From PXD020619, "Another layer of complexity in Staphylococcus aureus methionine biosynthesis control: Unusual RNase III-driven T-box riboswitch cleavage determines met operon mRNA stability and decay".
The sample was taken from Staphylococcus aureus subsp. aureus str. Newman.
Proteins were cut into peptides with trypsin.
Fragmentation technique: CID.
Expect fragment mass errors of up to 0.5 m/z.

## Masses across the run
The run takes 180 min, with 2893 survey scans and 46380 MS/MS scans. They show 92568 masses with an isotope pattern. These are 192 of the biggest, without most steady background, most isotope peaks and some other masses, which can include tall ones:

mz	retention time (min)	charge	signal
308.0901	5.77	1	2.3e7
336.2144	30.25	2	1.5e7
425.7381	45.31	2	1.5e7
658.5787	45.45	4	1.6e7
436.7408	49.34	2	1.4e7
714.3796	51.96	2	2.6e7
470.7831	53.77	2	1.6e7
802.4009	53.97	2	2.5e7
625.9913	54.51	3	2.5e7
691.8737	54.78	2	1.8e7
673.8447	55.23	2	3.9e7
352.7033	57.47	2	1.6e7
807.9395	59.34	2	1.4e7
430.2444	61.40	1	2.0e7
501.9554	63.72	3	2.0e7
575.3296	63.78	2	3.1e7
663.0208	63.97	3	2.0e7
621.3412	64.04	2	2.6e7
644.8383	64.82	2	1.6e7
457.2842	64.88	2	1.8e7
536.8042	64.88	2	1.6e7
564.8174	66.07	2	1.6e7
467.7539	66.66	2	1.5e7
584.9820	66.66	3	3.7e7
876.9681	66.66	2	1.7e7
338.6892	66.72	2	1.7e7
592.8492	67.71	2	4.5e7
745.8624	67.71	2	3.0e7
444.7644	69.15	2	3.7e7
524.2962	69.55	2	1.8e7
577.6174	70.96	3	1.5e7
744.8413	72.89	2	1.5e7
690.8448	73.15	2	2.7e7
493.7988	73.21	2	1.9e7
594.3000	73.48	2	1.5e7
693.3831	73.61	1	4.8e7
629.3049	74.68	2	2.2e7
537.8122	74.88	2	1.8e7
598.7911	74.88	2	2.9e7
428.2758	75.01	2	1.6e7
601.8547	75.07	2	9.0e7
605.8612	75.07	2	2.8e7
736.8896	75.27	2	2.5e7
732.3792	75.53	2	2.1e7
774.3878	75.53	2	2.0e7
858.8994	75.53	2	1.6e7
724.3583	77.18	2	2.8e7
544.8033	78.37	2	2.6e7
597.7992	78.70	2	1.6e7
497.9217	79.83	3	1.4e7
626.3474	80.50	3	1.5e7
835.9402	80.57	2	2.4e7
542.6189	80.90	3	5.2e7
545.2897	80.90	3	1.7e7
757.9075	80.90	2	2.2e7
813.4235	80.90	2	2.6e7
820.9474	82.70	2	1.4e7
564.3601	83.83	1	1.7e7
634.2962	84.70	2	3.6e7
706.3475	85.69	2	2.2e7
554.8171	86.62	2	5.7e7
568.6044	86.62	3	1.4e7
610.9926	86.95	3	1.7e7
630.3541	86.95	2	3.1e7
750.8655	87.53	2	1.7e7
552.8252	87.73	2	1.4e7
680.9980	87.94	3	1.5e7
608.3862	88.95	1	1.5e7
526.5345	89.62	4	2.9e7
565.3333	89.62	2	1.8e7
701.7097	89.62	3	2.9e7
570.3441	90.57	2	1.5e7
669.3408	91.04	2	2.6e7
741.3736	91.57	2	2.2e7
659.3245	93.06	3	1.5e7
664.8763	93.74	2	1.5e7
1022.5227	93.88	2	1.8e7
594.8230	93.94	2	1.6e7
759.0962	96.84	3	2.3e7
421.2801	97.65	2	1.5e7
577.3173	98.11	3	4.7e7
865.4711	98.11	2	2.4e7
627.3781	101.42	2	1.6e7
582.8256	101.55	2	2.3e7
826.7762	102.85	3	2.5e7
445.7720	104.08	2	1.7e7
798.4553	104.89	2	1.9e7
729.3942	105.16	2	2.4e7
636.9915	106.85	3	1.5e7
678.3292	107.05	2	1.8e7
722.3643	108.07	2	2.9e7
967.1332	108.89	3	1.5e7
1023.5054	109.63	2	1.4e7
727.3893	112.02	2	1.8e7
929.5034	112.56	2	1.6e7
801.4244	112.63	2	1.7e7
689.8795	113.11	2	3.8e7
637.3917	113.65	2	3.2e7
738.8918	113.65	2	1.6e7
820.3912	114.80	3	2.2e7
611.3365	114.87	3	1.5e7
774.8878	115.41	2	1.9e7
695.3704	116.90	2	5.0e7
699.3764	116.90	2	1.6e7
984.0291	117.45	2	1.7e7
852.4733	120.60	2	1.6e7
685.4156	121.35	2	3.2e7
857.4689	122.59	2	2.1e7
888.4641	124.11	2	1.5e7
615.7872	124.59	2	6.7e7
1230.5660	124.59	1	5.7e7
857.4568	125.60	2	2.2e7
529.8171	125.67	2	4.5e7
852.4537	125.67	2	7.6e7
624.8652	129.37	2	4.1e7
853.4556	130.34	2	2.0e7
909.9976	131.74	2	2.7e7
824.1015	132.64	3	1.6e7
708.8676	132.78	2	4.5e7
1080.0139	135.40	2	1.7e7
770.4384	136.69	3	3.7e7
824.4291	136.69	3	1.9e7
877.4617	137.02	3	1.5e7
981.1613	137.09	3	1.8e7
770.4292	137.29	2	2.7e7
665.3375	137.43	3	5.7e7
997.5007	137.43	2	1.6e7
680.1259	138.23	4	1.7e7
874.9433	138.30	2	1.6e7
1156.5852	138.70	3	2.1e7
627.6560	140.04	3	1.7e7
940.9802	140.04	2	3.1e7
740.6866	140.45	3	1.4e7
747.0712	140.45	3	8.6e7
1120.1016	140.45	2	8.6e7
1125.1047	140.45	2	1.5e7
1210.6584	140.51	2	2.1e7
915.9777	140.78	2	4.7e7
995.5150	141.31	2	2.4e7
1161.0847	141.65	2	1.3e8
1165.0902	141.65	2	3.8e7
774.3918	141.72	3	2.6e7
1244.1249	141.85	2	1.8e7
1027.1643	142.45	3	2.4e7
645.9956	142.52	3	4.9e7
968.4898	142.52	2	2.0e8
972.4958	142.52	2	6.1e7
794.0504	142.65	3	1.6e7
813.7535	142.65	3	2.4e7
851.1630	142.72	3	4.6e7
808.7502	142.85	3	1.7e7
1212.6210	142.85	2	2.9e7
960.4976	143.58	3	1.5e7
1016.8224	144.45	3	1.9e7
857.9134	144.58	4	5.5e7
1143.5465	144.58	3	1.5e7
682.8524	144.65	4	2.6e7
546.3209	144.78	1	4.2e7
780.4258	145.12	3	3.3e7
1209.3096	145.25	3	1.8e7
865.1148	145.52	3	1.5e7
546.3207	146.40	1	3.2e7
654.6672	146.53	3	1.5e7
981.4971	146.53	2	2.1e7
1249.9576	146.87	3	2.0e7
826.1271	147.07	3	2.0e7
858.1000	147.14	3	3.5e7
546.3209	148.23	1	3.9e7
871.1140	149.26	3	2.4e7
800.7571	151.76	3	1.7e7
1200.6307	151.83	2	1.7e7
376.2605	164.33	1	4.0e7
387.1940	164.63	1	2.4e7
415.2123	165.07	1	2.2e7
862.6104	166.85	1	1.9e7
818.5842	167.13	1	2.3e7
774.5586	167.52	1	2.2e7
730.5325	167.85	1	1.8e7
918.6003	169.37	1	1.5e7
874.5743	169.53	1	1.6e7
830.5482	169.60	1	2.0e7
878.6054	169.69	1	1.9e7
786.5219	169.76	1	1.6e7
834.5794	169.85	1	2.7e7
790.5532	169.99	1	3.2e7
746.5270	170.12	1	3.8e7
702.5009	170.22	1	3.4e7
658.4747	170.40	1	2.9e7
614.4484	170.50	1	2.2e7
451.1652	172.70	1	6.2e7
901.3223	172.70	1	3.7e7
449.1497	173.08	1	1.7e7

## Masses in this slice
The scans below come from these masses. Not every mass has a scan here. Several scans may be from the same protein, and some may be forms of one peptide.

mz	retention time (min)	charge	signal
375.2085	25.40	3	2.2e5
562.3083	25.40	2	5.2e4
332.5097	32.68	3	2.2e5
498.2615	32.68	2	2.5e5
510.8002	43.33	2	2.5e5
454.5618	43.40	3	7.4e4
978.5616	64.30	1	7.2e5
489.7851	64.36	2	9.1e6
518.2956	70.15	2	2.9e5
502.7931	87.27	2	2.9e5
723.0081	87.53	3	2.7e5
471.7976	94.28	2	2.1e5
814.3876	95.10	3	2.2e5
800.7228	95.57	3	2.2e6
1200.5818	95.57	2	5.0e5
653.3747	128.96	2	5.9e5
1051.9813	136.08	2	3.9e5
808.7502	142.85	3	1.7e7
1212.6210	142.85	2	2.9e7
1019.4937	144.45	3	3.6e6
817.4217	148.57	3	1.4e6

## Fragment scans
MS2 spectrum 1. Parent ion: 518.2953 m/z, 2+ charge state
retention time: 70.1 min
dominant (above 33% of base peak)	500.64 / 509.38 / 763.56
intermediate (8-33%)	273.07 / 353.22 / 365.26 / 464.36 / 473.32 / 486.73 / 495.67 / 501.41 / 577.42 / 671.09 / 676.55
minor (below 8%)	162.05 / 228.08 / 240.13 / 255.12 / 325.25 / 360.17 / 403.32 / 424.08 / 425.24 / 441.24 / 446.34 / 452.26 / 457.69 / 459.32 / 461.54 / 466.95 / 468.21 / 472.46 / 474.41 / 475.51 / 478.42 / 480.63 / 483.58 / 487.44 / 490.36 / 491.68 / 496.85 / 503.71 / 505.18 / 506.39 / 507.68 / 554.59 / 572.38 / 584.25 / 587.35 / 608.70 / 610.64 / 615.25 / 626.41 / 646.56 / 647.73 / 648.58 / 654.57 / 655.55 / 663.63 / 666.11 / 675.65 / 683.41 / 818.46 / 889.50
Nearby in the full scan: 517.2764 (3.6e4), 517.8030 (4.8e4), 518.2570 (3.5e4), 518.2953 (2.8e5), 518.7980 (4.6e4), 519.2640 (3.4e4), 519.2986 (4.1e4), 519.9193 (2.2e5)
Matched peaks: y3 at 365.26; y4 at 464.36; y5 at 577.42; y6 at 676.55; y7 at 763.56; b2 at 273.07; b3 at 360.17; b4 at 459.32; b5 at 572.38; b7 at 818.46; b8 at 889.50; b2-H2O at 255.12; b4-H2O at 441.24; prec-H2O++ at 509.38
Likeliest peptide: [+57.0215]-SQSVLVFAK 0.70

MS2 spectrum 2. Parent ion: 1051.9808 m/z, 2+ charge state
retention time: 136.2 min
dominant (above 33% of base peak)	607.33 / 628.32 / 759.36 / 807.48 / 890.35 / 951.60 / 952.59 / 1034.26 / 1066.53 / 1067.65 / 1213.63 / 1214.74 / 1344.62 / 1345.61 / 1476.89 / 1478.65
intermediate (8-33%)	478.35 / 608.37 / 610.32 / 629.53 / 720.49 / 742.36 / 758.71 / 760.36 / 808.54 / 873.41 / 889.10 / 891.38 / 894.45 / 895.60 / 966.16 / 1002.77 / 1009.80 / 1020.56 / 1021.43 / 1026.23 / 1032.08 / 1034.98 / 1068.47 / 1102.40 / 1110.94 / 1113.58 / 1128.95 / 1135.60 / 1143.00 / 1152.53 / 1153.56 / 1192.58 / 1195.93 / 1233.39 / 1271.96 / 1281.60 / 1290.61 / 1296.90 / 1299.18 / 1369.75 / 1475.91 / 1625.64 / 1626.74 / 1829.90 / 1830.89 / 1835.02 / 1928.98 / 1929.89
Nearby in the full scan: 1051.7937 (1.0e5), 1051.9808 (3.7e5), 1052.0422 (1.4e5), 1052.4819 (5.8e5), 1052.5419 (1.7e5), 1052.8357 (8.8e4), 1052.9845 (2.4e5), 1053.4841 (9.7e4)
Matched peaks: y4 at 478.35; y5 at 607.33; y6 at 720.49; y7 at 807.48; y8 at 894.45; y9 at 951.60; y10 at 1066.53; y11 at 1213.63; y12 at 1344.62; b5 at 628.32; b6 at 759.36; b7 at 890.35; b9 at 1152.53; b14 at 1625.64; b16 at 1829.90; b5-H2O at 610.32; b6-NH3 at 742.36; b7-NH3 at 873.41; b8-NH3 at 1020.56; b10-NH3 at 1192.58; b13-H2O at 1478.65; y5 M+1 at 608.37; b6 M+1 at 760.36; y7 M+1 at 808.54; y8 M+1 at 895.60; y9 M+1 at 952.59; b8-NH3 M+1 at 1021.43; y10 M+1 at 1067.65; b9 M+1 at 1153.56; y11 M+1 at 1214.74; b14 M+1 at 1626.74; b16 M+1 at 1830.89
Likeliest peptide: [+57.0215]-VLDNEMMFDGSSIEGFVR 0.55; else VLDNE[+57.0215]MMFDGSSIEGFVR 0.05; else VLD[+57.0215]NEMMFDGSSIEGFVR 0.05
Same sequence; the site is what is uncertain.

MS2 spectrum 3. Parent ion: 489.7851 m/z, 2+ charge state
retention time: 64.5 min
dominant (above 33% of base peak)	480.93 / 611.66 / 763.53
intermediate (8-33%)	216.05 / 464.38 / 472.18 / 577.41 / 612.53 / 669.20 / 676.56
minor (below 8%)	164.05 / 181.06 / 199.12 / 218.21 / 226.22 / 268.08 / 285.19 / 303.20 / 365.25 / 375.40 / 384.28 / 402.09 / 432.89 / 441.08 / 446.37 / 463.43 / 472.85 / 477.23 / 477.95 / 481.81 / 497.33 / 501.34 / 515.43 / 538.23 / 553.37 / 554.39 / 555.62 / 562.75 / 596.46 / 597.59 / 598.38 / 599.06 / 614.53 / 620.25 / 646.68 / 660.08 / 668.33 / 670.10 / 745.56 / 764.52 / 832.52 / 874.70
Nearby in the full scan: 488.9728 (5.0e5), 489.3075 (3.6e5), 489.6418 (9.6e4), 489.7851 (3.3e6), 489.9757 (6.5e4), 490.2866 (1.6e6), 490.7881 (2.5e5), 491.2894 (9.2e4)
Matched peaks: y3 at 365.25; y4 at 464.38; y5 at 577.41; y6 at 676.56; y7 at 763.53; b2 at 216.05; b3 at 303.20; b5 at 515.43; b6 at 614.53; y7-H2O at 745.56; b2-NH3 at 199.12; b4-H2O at 384.28; prec-H2O++ at 480.93; y7 M+1 at 764.52
Likeliest peptide: SQSVLVFAK 0.99

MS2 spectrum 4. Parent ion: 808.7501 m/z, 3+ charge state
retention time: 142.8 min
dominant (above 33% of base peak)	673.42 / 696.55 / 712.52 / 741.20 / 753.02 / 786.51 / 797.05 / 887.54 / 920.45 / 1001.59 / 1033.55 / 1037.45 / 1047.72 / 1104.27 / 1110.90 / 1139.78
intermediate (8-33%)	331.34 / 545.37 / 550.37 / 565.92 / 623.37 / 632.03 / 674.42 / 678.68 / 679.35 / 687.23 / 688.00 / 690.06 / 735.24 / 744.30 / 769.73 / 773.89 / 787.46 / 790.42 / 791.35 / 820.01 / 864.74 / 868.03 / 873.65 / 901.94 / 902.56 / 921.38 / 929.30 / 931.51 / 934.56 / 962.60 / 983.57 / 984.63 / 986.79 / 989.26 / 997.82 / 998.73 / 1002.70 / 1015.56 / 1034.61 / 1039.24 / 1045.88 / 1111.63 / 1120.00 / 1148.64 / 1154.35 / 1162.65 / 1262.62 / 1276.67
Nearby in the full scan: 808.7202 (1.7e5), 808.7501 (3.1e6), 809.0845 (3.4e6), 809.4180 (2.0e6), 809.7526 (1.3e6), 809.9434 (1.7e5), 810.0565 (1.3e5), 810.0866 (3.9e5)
Matched peaks: y3 at 331.34; y5 at 545.37; y6 at 673.42; y7 at 786.51; y8 at 887.54; y9 at 1001.59; y10 at 1148.64; y11 at 1262.62; y11++ at 632.03; y12++ at 696.55; y13++ at 753.02; y15++ at 873.65; b5 at 550.37; b6 at 679.35; b8 at 920.45; b9 at 1033.55; b10 at 1162.65; b11 at 1276.67; b12++ at 712.52; b13++ at 769.73; b14++ at 820.01; b18++ at 1047.72; b19++ at 1104.27; b20++ at 1139.78; y9-H2O at 983.57; b9-H2O at 1015.56; b16-H2O++ at 931.51; y6 M+1 at 674.42; y7 M+1 at 787.46; b8 M+1 at 921.38; y9 M+1 at 1002.70; b9 M+1 at 1034.61
Likeliest peptide: VSFTDEQLIENFNTLQDVLAK 0.99

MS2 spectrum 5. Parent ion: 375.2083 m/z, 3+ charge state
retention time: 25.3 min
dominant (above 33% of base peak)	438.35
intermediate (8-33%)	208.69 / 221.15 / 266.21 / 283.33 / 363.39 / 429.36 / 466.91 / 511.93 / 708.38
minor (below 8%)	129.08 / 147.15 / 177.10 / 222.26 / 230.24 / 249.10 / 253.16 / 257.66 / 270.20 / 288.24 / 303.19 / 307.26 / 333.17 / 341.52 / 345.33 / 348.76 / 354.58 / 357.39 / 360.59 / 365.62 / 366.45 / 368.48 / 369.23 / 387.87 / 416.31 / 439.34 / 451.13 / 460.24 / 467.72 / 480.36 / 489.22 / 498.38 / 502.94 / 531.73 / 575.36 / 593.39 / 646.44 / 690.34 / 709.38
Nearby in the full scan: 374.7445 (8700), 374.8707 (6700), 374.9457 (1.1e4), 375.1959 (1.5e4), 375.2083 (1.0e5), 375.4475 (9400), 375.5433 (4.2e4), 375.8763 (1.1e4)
Matched peaks: y2 at 303.19; y3 at 416.31; y3++ at 208.69; y4++ at 266.21; y5 at 646.44; y7++ at 438.35; y8++ at 511.93; b2 at 249.10; b5 at 593.39; b6 at 708.38; b8++ at 489.22; y7-H2O++ at 429.36; y8-H2O++ at 502.94; b4-H2O at 460.24; b5-H2O++ at 288.24; b6-H2O at 690.34; a2 at 221.15; b6 M+1 at 709.38
Likeliest peptide: TFTKDDIRK 0.99

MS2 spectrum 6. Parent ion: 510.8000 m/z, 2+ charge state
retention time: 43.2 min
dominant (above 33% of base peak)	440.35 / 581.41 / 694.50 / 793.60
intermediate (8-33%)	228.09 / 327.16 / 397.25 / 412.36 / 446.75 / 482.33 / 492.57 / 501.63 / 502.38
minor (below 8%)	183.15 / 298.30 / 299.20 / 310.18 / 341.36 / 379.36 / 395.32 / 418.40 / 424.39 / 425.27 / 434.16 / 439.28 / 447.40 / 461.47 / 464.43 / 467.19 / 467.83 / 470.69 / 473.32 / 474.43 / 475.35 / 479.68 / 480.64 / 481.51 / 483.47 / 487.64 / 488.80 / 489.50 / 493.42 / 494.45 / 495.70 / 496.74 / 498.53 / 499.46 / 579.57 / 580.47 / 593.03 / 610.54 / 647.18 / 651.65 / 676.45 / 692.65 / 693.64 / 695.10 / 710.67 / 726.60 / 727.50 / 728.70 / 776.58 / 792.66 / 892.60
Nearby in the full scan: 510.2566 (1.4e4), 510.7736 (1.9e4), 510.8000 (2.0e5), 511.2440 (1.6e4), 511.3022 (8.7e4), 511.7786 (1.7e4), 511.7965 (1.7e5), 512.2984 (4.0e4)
Matched peaks: y6 at 581.41; y7 at 694.50; y8 at 793.60; y8++ at 397.25; y9 at 892.60; y9++ at 446.75; y10++ at 482.33; b3 at 228.09; b4 at 327.16; b5 at 440.35; y7-H2O at 676.45; a4 at 299.20; a5 at 412.36; prec-H2O++ at 501.63
Likeliest peptide: GAVVLPNGTGK[+8.0142] 0.99

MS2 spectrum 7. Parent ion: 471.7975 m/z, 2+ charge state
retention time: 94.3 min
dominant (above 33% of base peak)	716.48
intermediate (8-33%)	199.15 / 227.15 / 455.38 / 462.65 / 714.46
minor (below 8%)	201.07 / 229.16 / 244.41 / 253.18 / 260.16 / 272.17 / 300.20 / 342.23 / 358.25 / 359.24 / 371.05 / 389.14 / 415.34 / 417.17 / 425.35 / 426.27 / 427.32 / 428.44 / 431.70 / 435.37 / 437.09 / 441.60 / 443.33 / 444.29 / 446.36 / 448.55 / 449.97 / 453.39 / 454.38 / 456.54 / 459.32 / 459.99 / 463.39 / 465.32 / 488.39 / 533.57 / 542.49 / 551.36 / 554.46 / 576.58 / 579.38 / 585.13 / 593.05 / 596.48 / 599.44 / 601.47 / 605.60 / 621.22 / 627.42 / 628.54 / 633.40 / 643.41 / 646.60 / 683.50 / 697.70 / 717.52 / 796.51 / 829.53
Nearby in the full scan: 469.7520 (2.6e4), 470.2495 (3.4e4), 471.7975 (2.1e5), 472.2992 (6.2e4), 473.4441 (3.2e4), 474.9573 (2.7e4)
Matched peaks: y2 at 260.16; y4 at 488.39; y5 at 601.47; y6 at 716.48; y7 at 829.53; b2 at 227.15; b3 at 342.23; b4 at 455.38; b5 at 554.46; b6 at 683.50; b7 at 796.51; a2 at 199.15; a4 at 427.32; prec-H2O++ at 462.65; b4 M+1 at 456.54; y6 M+1 at 717.52
Likeliest peptide: LLDIVEIK 0.99

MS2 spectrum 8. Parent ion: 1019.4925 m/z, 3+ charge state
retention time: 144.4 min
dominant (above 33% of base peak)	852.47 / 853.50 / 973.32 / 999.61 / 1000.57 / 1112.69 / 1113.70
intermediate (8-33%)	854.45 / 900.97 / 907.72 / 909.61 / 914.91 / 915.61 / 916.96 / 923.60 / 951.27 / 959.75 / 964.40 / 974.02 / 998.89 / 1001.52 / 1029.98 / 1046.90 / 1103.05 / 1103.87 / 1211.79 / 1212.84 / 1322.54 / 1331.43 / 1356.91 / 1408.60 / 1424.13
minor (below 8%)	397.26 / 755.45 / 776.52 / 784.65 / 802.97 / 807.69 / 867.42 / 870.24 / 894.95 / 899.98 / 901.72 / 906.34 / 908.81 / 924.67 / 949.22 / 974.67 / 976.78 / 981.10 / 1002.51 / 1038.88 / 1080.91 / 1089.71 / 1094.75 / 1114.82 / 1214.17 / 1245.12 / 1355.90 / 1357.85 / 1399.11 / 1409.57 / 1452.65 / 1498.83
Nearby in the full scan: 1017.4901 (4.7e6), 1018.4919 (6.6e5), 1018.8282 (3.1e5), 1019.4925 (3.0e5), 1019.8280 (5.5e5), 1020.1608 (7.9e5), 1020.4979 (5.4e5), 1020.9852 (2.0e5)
Matched peaks: y4 at 397.26; y7 at 755.45; y8 at 852.47; y9 at 999.61; y10 at 1112.69; y11 at 1211.79; y13 at 1498.83; y14++ at 807.69; y18++ at 1038.88; b15++ at 923.60; b16++ at 973.32; b18++ at 1103.05; y8 M+1 at 853.50; y9 M+1 at 1000.57; y10 M+1 at 1113.70; y11 M+1 at 1212.84
Likeliest peptide: IEESDMYLHPDLDTWVIFPWTAGQGK[+8.0142] 0.90

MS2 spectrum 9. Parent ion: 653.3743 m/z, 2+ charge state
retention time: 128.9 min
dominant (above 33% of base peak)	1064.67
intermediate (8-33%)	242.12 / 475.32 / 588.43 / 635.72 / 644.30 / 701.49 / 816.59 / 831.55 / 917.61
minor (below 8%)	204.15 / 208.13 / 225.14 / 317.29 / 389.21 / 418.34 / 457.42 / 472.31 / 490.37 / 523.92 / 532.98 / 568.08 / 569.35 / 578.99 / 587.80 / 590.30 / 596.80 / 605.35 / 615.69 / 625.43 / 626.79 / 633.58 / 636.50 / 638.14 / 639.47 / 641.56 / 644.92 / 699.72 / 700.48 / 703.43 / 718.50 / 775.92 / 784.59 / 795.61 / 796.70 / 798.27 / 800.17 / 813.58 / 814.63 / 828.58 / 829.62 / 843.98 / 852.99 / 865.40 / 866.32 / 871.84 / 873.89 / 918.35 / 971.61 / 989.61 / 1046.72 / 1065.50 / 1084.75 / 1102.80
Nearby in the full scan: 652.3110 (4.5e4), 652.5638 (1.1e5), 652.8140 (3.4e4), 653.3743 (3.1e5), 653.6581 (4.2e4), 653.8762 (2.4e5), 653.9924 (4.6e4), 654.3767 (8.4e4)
Matched peaks: nothing assigned
Likeliest peptide: unidentified

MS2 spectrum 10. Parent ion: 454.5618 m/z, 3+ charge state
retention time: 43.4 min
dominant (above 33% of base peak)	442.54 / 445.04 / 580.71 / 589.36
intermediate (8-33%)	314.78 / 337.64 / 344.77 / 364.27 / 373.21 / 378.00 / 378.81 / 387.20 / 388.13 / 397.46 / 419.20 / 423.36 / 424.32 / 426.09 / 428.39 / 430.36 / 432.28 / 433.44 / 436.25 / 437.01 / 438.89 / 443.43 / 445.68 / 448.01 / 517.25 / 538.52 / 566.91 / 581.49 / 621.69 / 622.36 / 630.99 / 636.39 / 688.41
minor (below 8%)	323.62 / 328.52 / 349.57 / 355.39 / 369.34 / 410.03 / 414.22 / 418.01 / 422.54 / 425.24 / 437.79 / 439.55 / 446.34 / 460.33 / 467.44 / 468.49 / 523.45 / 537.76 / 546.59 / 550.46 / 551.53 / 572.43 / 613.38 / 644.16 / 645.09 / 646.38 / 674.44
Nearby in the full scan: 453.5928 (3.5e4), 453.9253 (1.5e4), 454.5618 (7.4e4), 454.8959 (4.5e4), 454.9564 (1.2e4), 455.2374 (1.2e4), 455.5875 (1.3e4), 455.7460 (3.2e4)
Matched peaks: y4 at 460.33; y5 at 589.36; y6 at 688.41; y6++ at 344.77; y7++ at 388.13; y9++ at 566.91; y10++ at 630.99; b5++ at 337.64; b6++ at 387.20
Likeliest peptide: TQH[+57.0215]YSVEEAIK 0.60; else [+57.0215]-TQHYSVEEAIK 0.10
Same sequence; the site is what is uncertain.

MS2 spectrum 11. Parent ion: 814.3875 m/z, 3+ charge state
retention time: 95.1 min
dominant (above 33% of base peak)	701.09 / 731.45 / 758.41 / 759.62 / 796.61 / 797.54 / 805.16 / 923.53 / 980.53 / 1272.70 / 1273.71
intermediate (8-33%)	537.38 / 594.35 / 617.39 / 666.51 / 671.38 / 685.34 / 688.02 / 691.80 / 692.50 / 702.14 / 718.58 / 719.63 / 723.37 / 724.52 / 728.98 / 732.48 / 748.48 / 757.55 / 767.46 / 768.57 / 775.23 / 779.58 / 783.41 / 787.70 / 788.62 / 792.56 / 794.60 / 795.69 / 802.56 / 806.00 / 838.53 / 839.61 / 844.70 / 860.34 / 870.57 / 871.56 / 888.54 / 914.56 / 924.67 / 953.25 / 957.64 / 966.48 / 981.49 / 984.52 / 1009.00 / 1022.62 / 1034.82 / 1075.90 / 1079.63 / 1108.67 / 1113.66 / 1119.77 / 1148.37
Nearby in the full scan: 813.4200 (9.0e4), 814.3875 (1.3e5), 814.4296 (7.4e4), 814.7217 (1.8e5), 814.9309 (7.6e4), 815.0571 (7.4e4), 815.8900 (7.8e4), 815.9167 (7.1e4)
Matched peaks: y4 at 537.38; y5 at 666.51; y8 at 923.53; y9 at 1022.62; b6 at 671.38; b8 at 871.56; b15++ at 759.62; b16++ at 788.62; b18++ at 888.54; b19++ at 953.25; b22++ at 1148.37; y8 M+1 at 924.67
Likeliest peptide: [+57.0215]-GDKIAEAEAAGADYVGEAEYVQK 0.15; else GDKIAEAEAAGADYVGEAE[+57.0215]YVQK 0.15
Same sequence; the site is what is uncertain.

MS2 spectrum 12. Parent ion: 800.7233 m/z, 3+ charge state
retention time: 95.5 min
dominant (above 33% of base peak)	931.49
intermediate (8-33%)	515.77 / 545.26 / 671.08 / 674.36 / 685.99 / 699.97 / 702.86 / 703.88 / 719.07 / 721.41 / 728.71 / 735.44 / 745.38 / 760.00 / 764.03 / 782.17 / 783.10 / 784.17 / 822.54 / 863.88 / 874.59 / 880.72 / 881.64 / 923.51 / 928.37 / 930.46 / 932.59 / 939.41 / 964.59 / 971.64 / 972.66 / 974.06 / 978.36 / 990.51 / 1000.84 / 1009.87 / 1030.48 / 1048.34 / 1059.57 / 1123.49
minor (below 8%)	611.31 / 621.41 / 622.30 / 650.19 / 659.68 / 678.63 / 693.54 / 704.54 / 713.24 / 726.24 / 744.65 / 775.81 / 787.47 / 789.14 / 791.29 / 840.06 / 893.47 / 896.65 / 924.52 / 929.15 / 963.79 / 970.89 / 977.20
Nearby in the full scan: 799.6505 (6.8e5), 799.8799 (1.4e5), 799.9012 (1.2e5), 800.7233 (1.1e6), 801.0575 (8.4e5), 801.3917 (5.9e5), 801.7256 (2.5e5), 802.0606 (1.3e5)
Matched peaks: y4 at 545.26; y5 at 674.36; y6 at 745.38; y8 at 931.49; y9 at 1030.48; y9++ at 515.77; y13++ at 719.07; b9 at 893.47; b14++ at 685.99; b15++ at 735.44; b16++ at 764.03; b18++ at 863.88; b19++ at 928.37; b20++ at 1009.87; b21++ at 1059.57; b22++ at 1123.49; y8 M+1 at 932.59
Likeliest peptide: GDK[+8.0142]IAEAEAAGADYVGEAEYVQK[+8.0142] 0.99

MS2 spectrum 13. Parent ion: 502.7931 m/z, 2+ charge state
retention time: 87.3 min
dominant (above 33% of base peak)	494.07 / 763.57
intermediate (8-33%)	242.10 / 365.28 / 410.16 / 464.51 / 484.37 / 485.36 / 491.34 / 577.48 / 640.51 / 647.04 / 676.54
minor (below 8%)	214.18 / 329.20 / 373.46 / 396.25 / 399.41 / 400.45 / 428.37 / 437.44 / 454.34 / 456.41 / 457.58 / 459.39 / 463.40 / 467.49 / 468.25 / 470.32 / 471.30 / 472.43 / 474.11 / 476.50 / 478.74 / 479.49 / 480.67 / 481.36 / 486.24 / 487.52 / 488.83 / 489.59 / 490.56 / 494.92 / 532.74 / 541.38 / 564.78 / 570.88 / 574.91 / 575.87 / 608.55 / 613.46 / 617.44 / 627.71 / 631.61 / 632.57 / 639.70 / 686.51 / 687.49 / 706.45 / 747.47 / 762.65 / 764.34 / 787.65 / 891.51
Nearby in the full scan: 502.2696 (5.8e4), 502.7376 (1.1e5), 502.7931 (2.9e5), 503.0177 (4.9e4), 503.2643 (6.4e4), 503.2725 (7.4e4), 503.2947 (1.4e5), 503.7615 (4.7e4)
Compared with scan 3, the neutral mass is about 26.02 Da heavier. The peaks in common include scan 3's y3, y4, y5, y6 and y7. Shifted by that mass: scan 3's b2 to 242.10, b3 to 329.20, b5 to 541.38, b6 to 640.51.
Matched peaks: y3 at 365.28; y4 at 464.51; y5 at 577.48; y6 at 676.54; y7 at 763.57; b2 at 242.10; b3 at 329.20; b4 at 428.37; b5 at 541.38; b6 at 640.51; b7 at 787.65; b4-H2O at 410.16; a2 at 214.18; prec-H2O++ at 494.07
Likeliest peptide: [+26.0157]-SQSVLVFAK 0.85

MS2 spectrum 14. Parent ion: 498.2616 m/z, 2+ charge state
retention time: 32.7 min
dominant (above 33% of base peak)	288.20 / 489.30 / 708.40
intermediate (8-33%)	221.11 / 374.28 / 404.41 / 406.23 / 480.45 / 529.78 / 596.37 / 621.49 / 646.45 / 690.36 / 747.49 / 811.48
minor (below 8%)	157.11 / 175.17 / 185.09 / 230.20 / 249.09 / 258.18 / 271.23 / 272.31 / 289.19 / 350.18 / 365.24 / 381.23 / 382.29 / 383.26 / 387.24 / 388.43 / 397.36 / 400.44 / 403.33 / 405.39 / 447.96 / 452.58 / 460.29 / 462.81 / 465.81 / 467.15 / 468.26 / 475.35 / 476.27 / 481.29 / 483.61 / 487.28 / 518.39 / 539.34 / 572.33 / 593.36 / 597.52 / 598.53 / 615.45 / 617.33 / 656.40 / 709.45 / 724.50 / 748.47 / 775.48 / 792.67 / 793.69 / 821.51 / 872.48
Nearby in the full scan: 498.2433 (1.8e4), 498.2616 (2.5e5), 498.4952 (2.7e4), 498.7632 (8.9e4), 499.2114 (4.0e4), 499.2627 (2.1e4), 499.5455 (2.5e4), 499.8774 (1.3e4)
Against scan 5, the neutral mass is about 128.09 Da lighter. Recurring here: scan 5's b2, b5 and b6. Moved by the same mass, divided by the ion's charge: scan 5's y2 to 175.17 (y1 here), y3 to 288.20 (y2 here), y5 to 518.39 (y4 here), y7++ to 374.28 (y6++ here), y8++ to 447.96 (y7++ here).
Matched peaks: y1 at 175.17; y2 at 288.20; y3 at 403.33; y4 at 518.39; y5 at 646.45; y6 at 747.49; y6++ at 374.28; y7++ at 447.96; b2 at 249.09; b5 at 593.36; b6 at 708.40; b7 at 821.51; y1-H2O at 157.11; y2-NH3 at 271.23; b4-H2O at 460.29; b6-H2O at 690.36; a2 at 221.11; prec-H2O++ at 489.30; b6 M+1 at 709.45; y6 M+1 at 748.47
Likeliest peptide: TFTKDDIR 0.99

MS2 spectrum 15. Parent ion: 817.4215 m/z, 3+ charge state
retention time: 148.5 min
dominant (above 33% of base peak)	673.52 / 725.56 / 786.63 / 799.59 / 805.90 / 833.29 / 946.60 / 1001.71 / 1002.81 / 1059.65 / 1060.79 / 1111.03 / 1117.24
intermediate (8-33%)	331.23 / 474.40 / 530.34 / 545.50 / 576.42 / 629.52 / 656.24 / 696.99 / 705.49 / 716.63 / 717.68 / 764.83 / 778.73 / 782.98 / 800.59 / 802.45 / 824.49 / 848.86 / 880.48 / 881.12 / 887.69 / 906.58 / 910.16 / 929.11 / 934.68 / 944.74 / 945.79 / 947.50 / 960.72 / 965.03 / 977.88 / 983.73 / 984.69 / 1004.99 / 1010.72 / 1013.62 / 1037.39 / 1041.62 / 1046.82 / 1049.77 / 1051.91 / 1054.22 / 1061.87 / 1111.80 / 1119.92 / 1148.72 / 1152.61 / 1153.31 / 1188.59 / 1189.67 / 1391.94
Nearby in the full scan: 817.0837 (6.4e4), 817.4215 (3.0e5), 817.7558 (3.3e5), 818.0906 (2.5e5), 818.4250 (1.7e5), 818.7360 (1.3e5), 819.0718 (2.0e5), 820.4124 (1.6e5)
Relative to scan 4, the neutral mass is about 26.01 Da heavier. Recurring here: scan 4's y3, y5, y6, y7, y8, y9 and y10. Moved by the same mass: scan 4's b5 to 576.42, b6 to 705.49, b8 to 946.60, b9 to 1059.65, b10 to 1188.59.
Matched peaks: y3 at 331.23; y5 at 545.50; y6 at 673.52; y7 at 786.63; y8 at 887.69; y9 at 1001.71; y10 at 1148.72; y12 at 1391.94; y19++ at 1119.92; b5 at 576.42; b6 at 705.49; b8 at 946.60; b9 at 1059.65; b10 at 1188.59; b12++ at 725.56; b14++ at 833.29; b18++ at 1060.79; b19++ at 1117.24; b20++ at 1152.61; y9-H2O at 983.73; b9-H2O at 1041.62; b12-H2O++ at 716.63; b16-H2O++ at 944.74; b8 M+1 at 947.50; y9 M+1 at 1002.81; b10 M+1 at 1189.67
Likeliest peptide: [+26.0157]-VSFTDEQLIENFNTLQDVLAK 0.75

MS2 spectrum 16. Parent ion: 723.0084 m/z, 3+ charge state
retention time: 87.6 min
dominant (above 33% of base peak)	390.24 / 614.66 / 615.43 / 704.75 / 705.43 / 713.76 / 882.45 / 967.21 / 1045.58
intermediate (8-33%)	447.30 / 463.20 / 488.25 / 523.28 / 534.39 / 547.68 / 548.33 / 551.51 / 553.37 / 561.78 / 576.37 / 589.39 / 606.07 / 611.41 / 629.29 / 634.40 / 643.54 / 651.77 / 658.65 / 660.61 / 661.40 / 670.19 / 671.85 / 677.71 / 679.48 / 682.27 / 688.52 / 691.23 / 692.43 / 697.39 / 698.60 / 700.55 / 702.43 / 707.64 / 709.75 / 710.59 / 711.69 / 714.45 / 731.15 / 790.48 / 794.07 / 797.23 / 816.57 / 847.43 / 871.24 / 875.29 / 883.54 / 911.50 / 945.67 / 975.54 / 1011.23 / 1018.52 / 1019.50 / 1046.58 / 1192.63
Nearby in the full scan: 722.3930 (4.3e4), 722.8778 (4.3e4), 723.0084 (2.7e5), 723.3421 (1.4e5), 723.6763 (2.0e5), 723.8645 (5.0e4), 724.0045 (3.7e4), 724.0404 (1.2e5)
Matched peaks: y4 at 534.39; y5 at 697.39; y7 at 882.45; y8 at 1045.58; y9 at 1192.63; y15++ at 967.21; b7 at 847.43; b8 at 975.54; b8++ at 488.25; b9++ at 561.78; b10++ at 643.54; b11++ at 671.85; b4 or y8++ at 523.28; y7 M+1 at 883.54; y8 M+1 at 1046.58
Likeliest peptide: FSC[+57.0215]KPVQQFYGQYDIMR 0.99

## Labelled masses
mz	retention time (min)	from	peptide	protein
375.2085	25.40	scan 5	TFTKDDIRK	glnA
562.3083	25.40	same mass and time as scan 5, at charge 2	TFTKDDIRK	glnA
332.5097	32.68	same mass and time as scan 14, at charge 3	TFTKDDIR	glnA
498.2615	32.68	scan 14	TFTKDDIR	glnA
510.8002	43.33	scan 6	GAVVLPNGTGK[+8.0142]	rplA
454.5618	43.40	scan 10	TQH[+57.0215]YSVEEAIK (uncertain)	rplA, if the peptide is right
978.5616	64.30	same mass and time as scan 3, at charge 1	SQSVLVFAK	rplA
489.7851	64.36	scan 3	SQSVLVFAK	rplA
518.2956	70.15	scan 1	[+57.0215]-SQSVLVFAK (uncertain)	rplA, if the peptide is right
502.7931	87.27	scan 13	[+26.0157]-SQSVLVFAK	rplA
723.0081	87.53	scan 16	FSC[+57.0215]KPVQQFYGQYDIMR	mfd
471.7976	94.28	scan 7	LLDIVEIK	mfd
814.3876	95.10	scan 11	[+57.0215]-GDKIAEAEAAGADYVGEAEYVQK (only a guess)	rplA, if the peptide is right
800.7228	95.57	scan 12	GDK[+8.0142]IAEAEAAGADYVGEAEYVQK[+8.0142]	rplA
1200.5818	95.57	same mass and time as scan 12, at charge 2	GDK[+8.0142]IAEAEAAGADYVGEAEYVQK[+8.0142]	rplA
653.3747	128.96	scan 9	unassigned	-
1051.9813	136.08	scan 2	[+57.0215]-VLDNEMMFDGSSIEGFVR (uncertain)	glnA, if the peptide is right
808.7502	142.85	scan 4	VSFTDEQLIENFNTLQDVLAK	rplA
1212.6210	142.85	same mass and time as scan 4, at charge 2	VSFTDEQLIENFNTLQDVLAK	rplA
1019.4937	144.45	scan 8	IEESDMYLHPDLDTWVIFPWTAGQGK[+8.0142]	glnA
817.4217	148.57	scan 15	[+26.0157]-VSFTDEQLIENFNTLQDVLAK (uncertain)	rplA, if the peptide is right

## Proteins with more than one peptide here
- Scans 3, 4, 6, 12 and 13: 4 peptides of Large ribosomal subunit protein uL1 (rplA, A6QEJ0). These scans cover residues 61-103 and 178-198 of its 230 residues. Scans 1, 10, 11 and 15 may belong here too.
- Scans 5, 8 and 14: 3 peptides of Glutamine synthetase (glnA, P0A040). These scans cover residues 5-13 and 65-90 of its 446 residues. Scan 2 may belong here too.
- Scans 7 and 16: 2 peptides of Transcription-repair-coupling factor (mfd, Q99WA0). These scans cover residues 376-392 and 1075-1082 of its 1168 residues.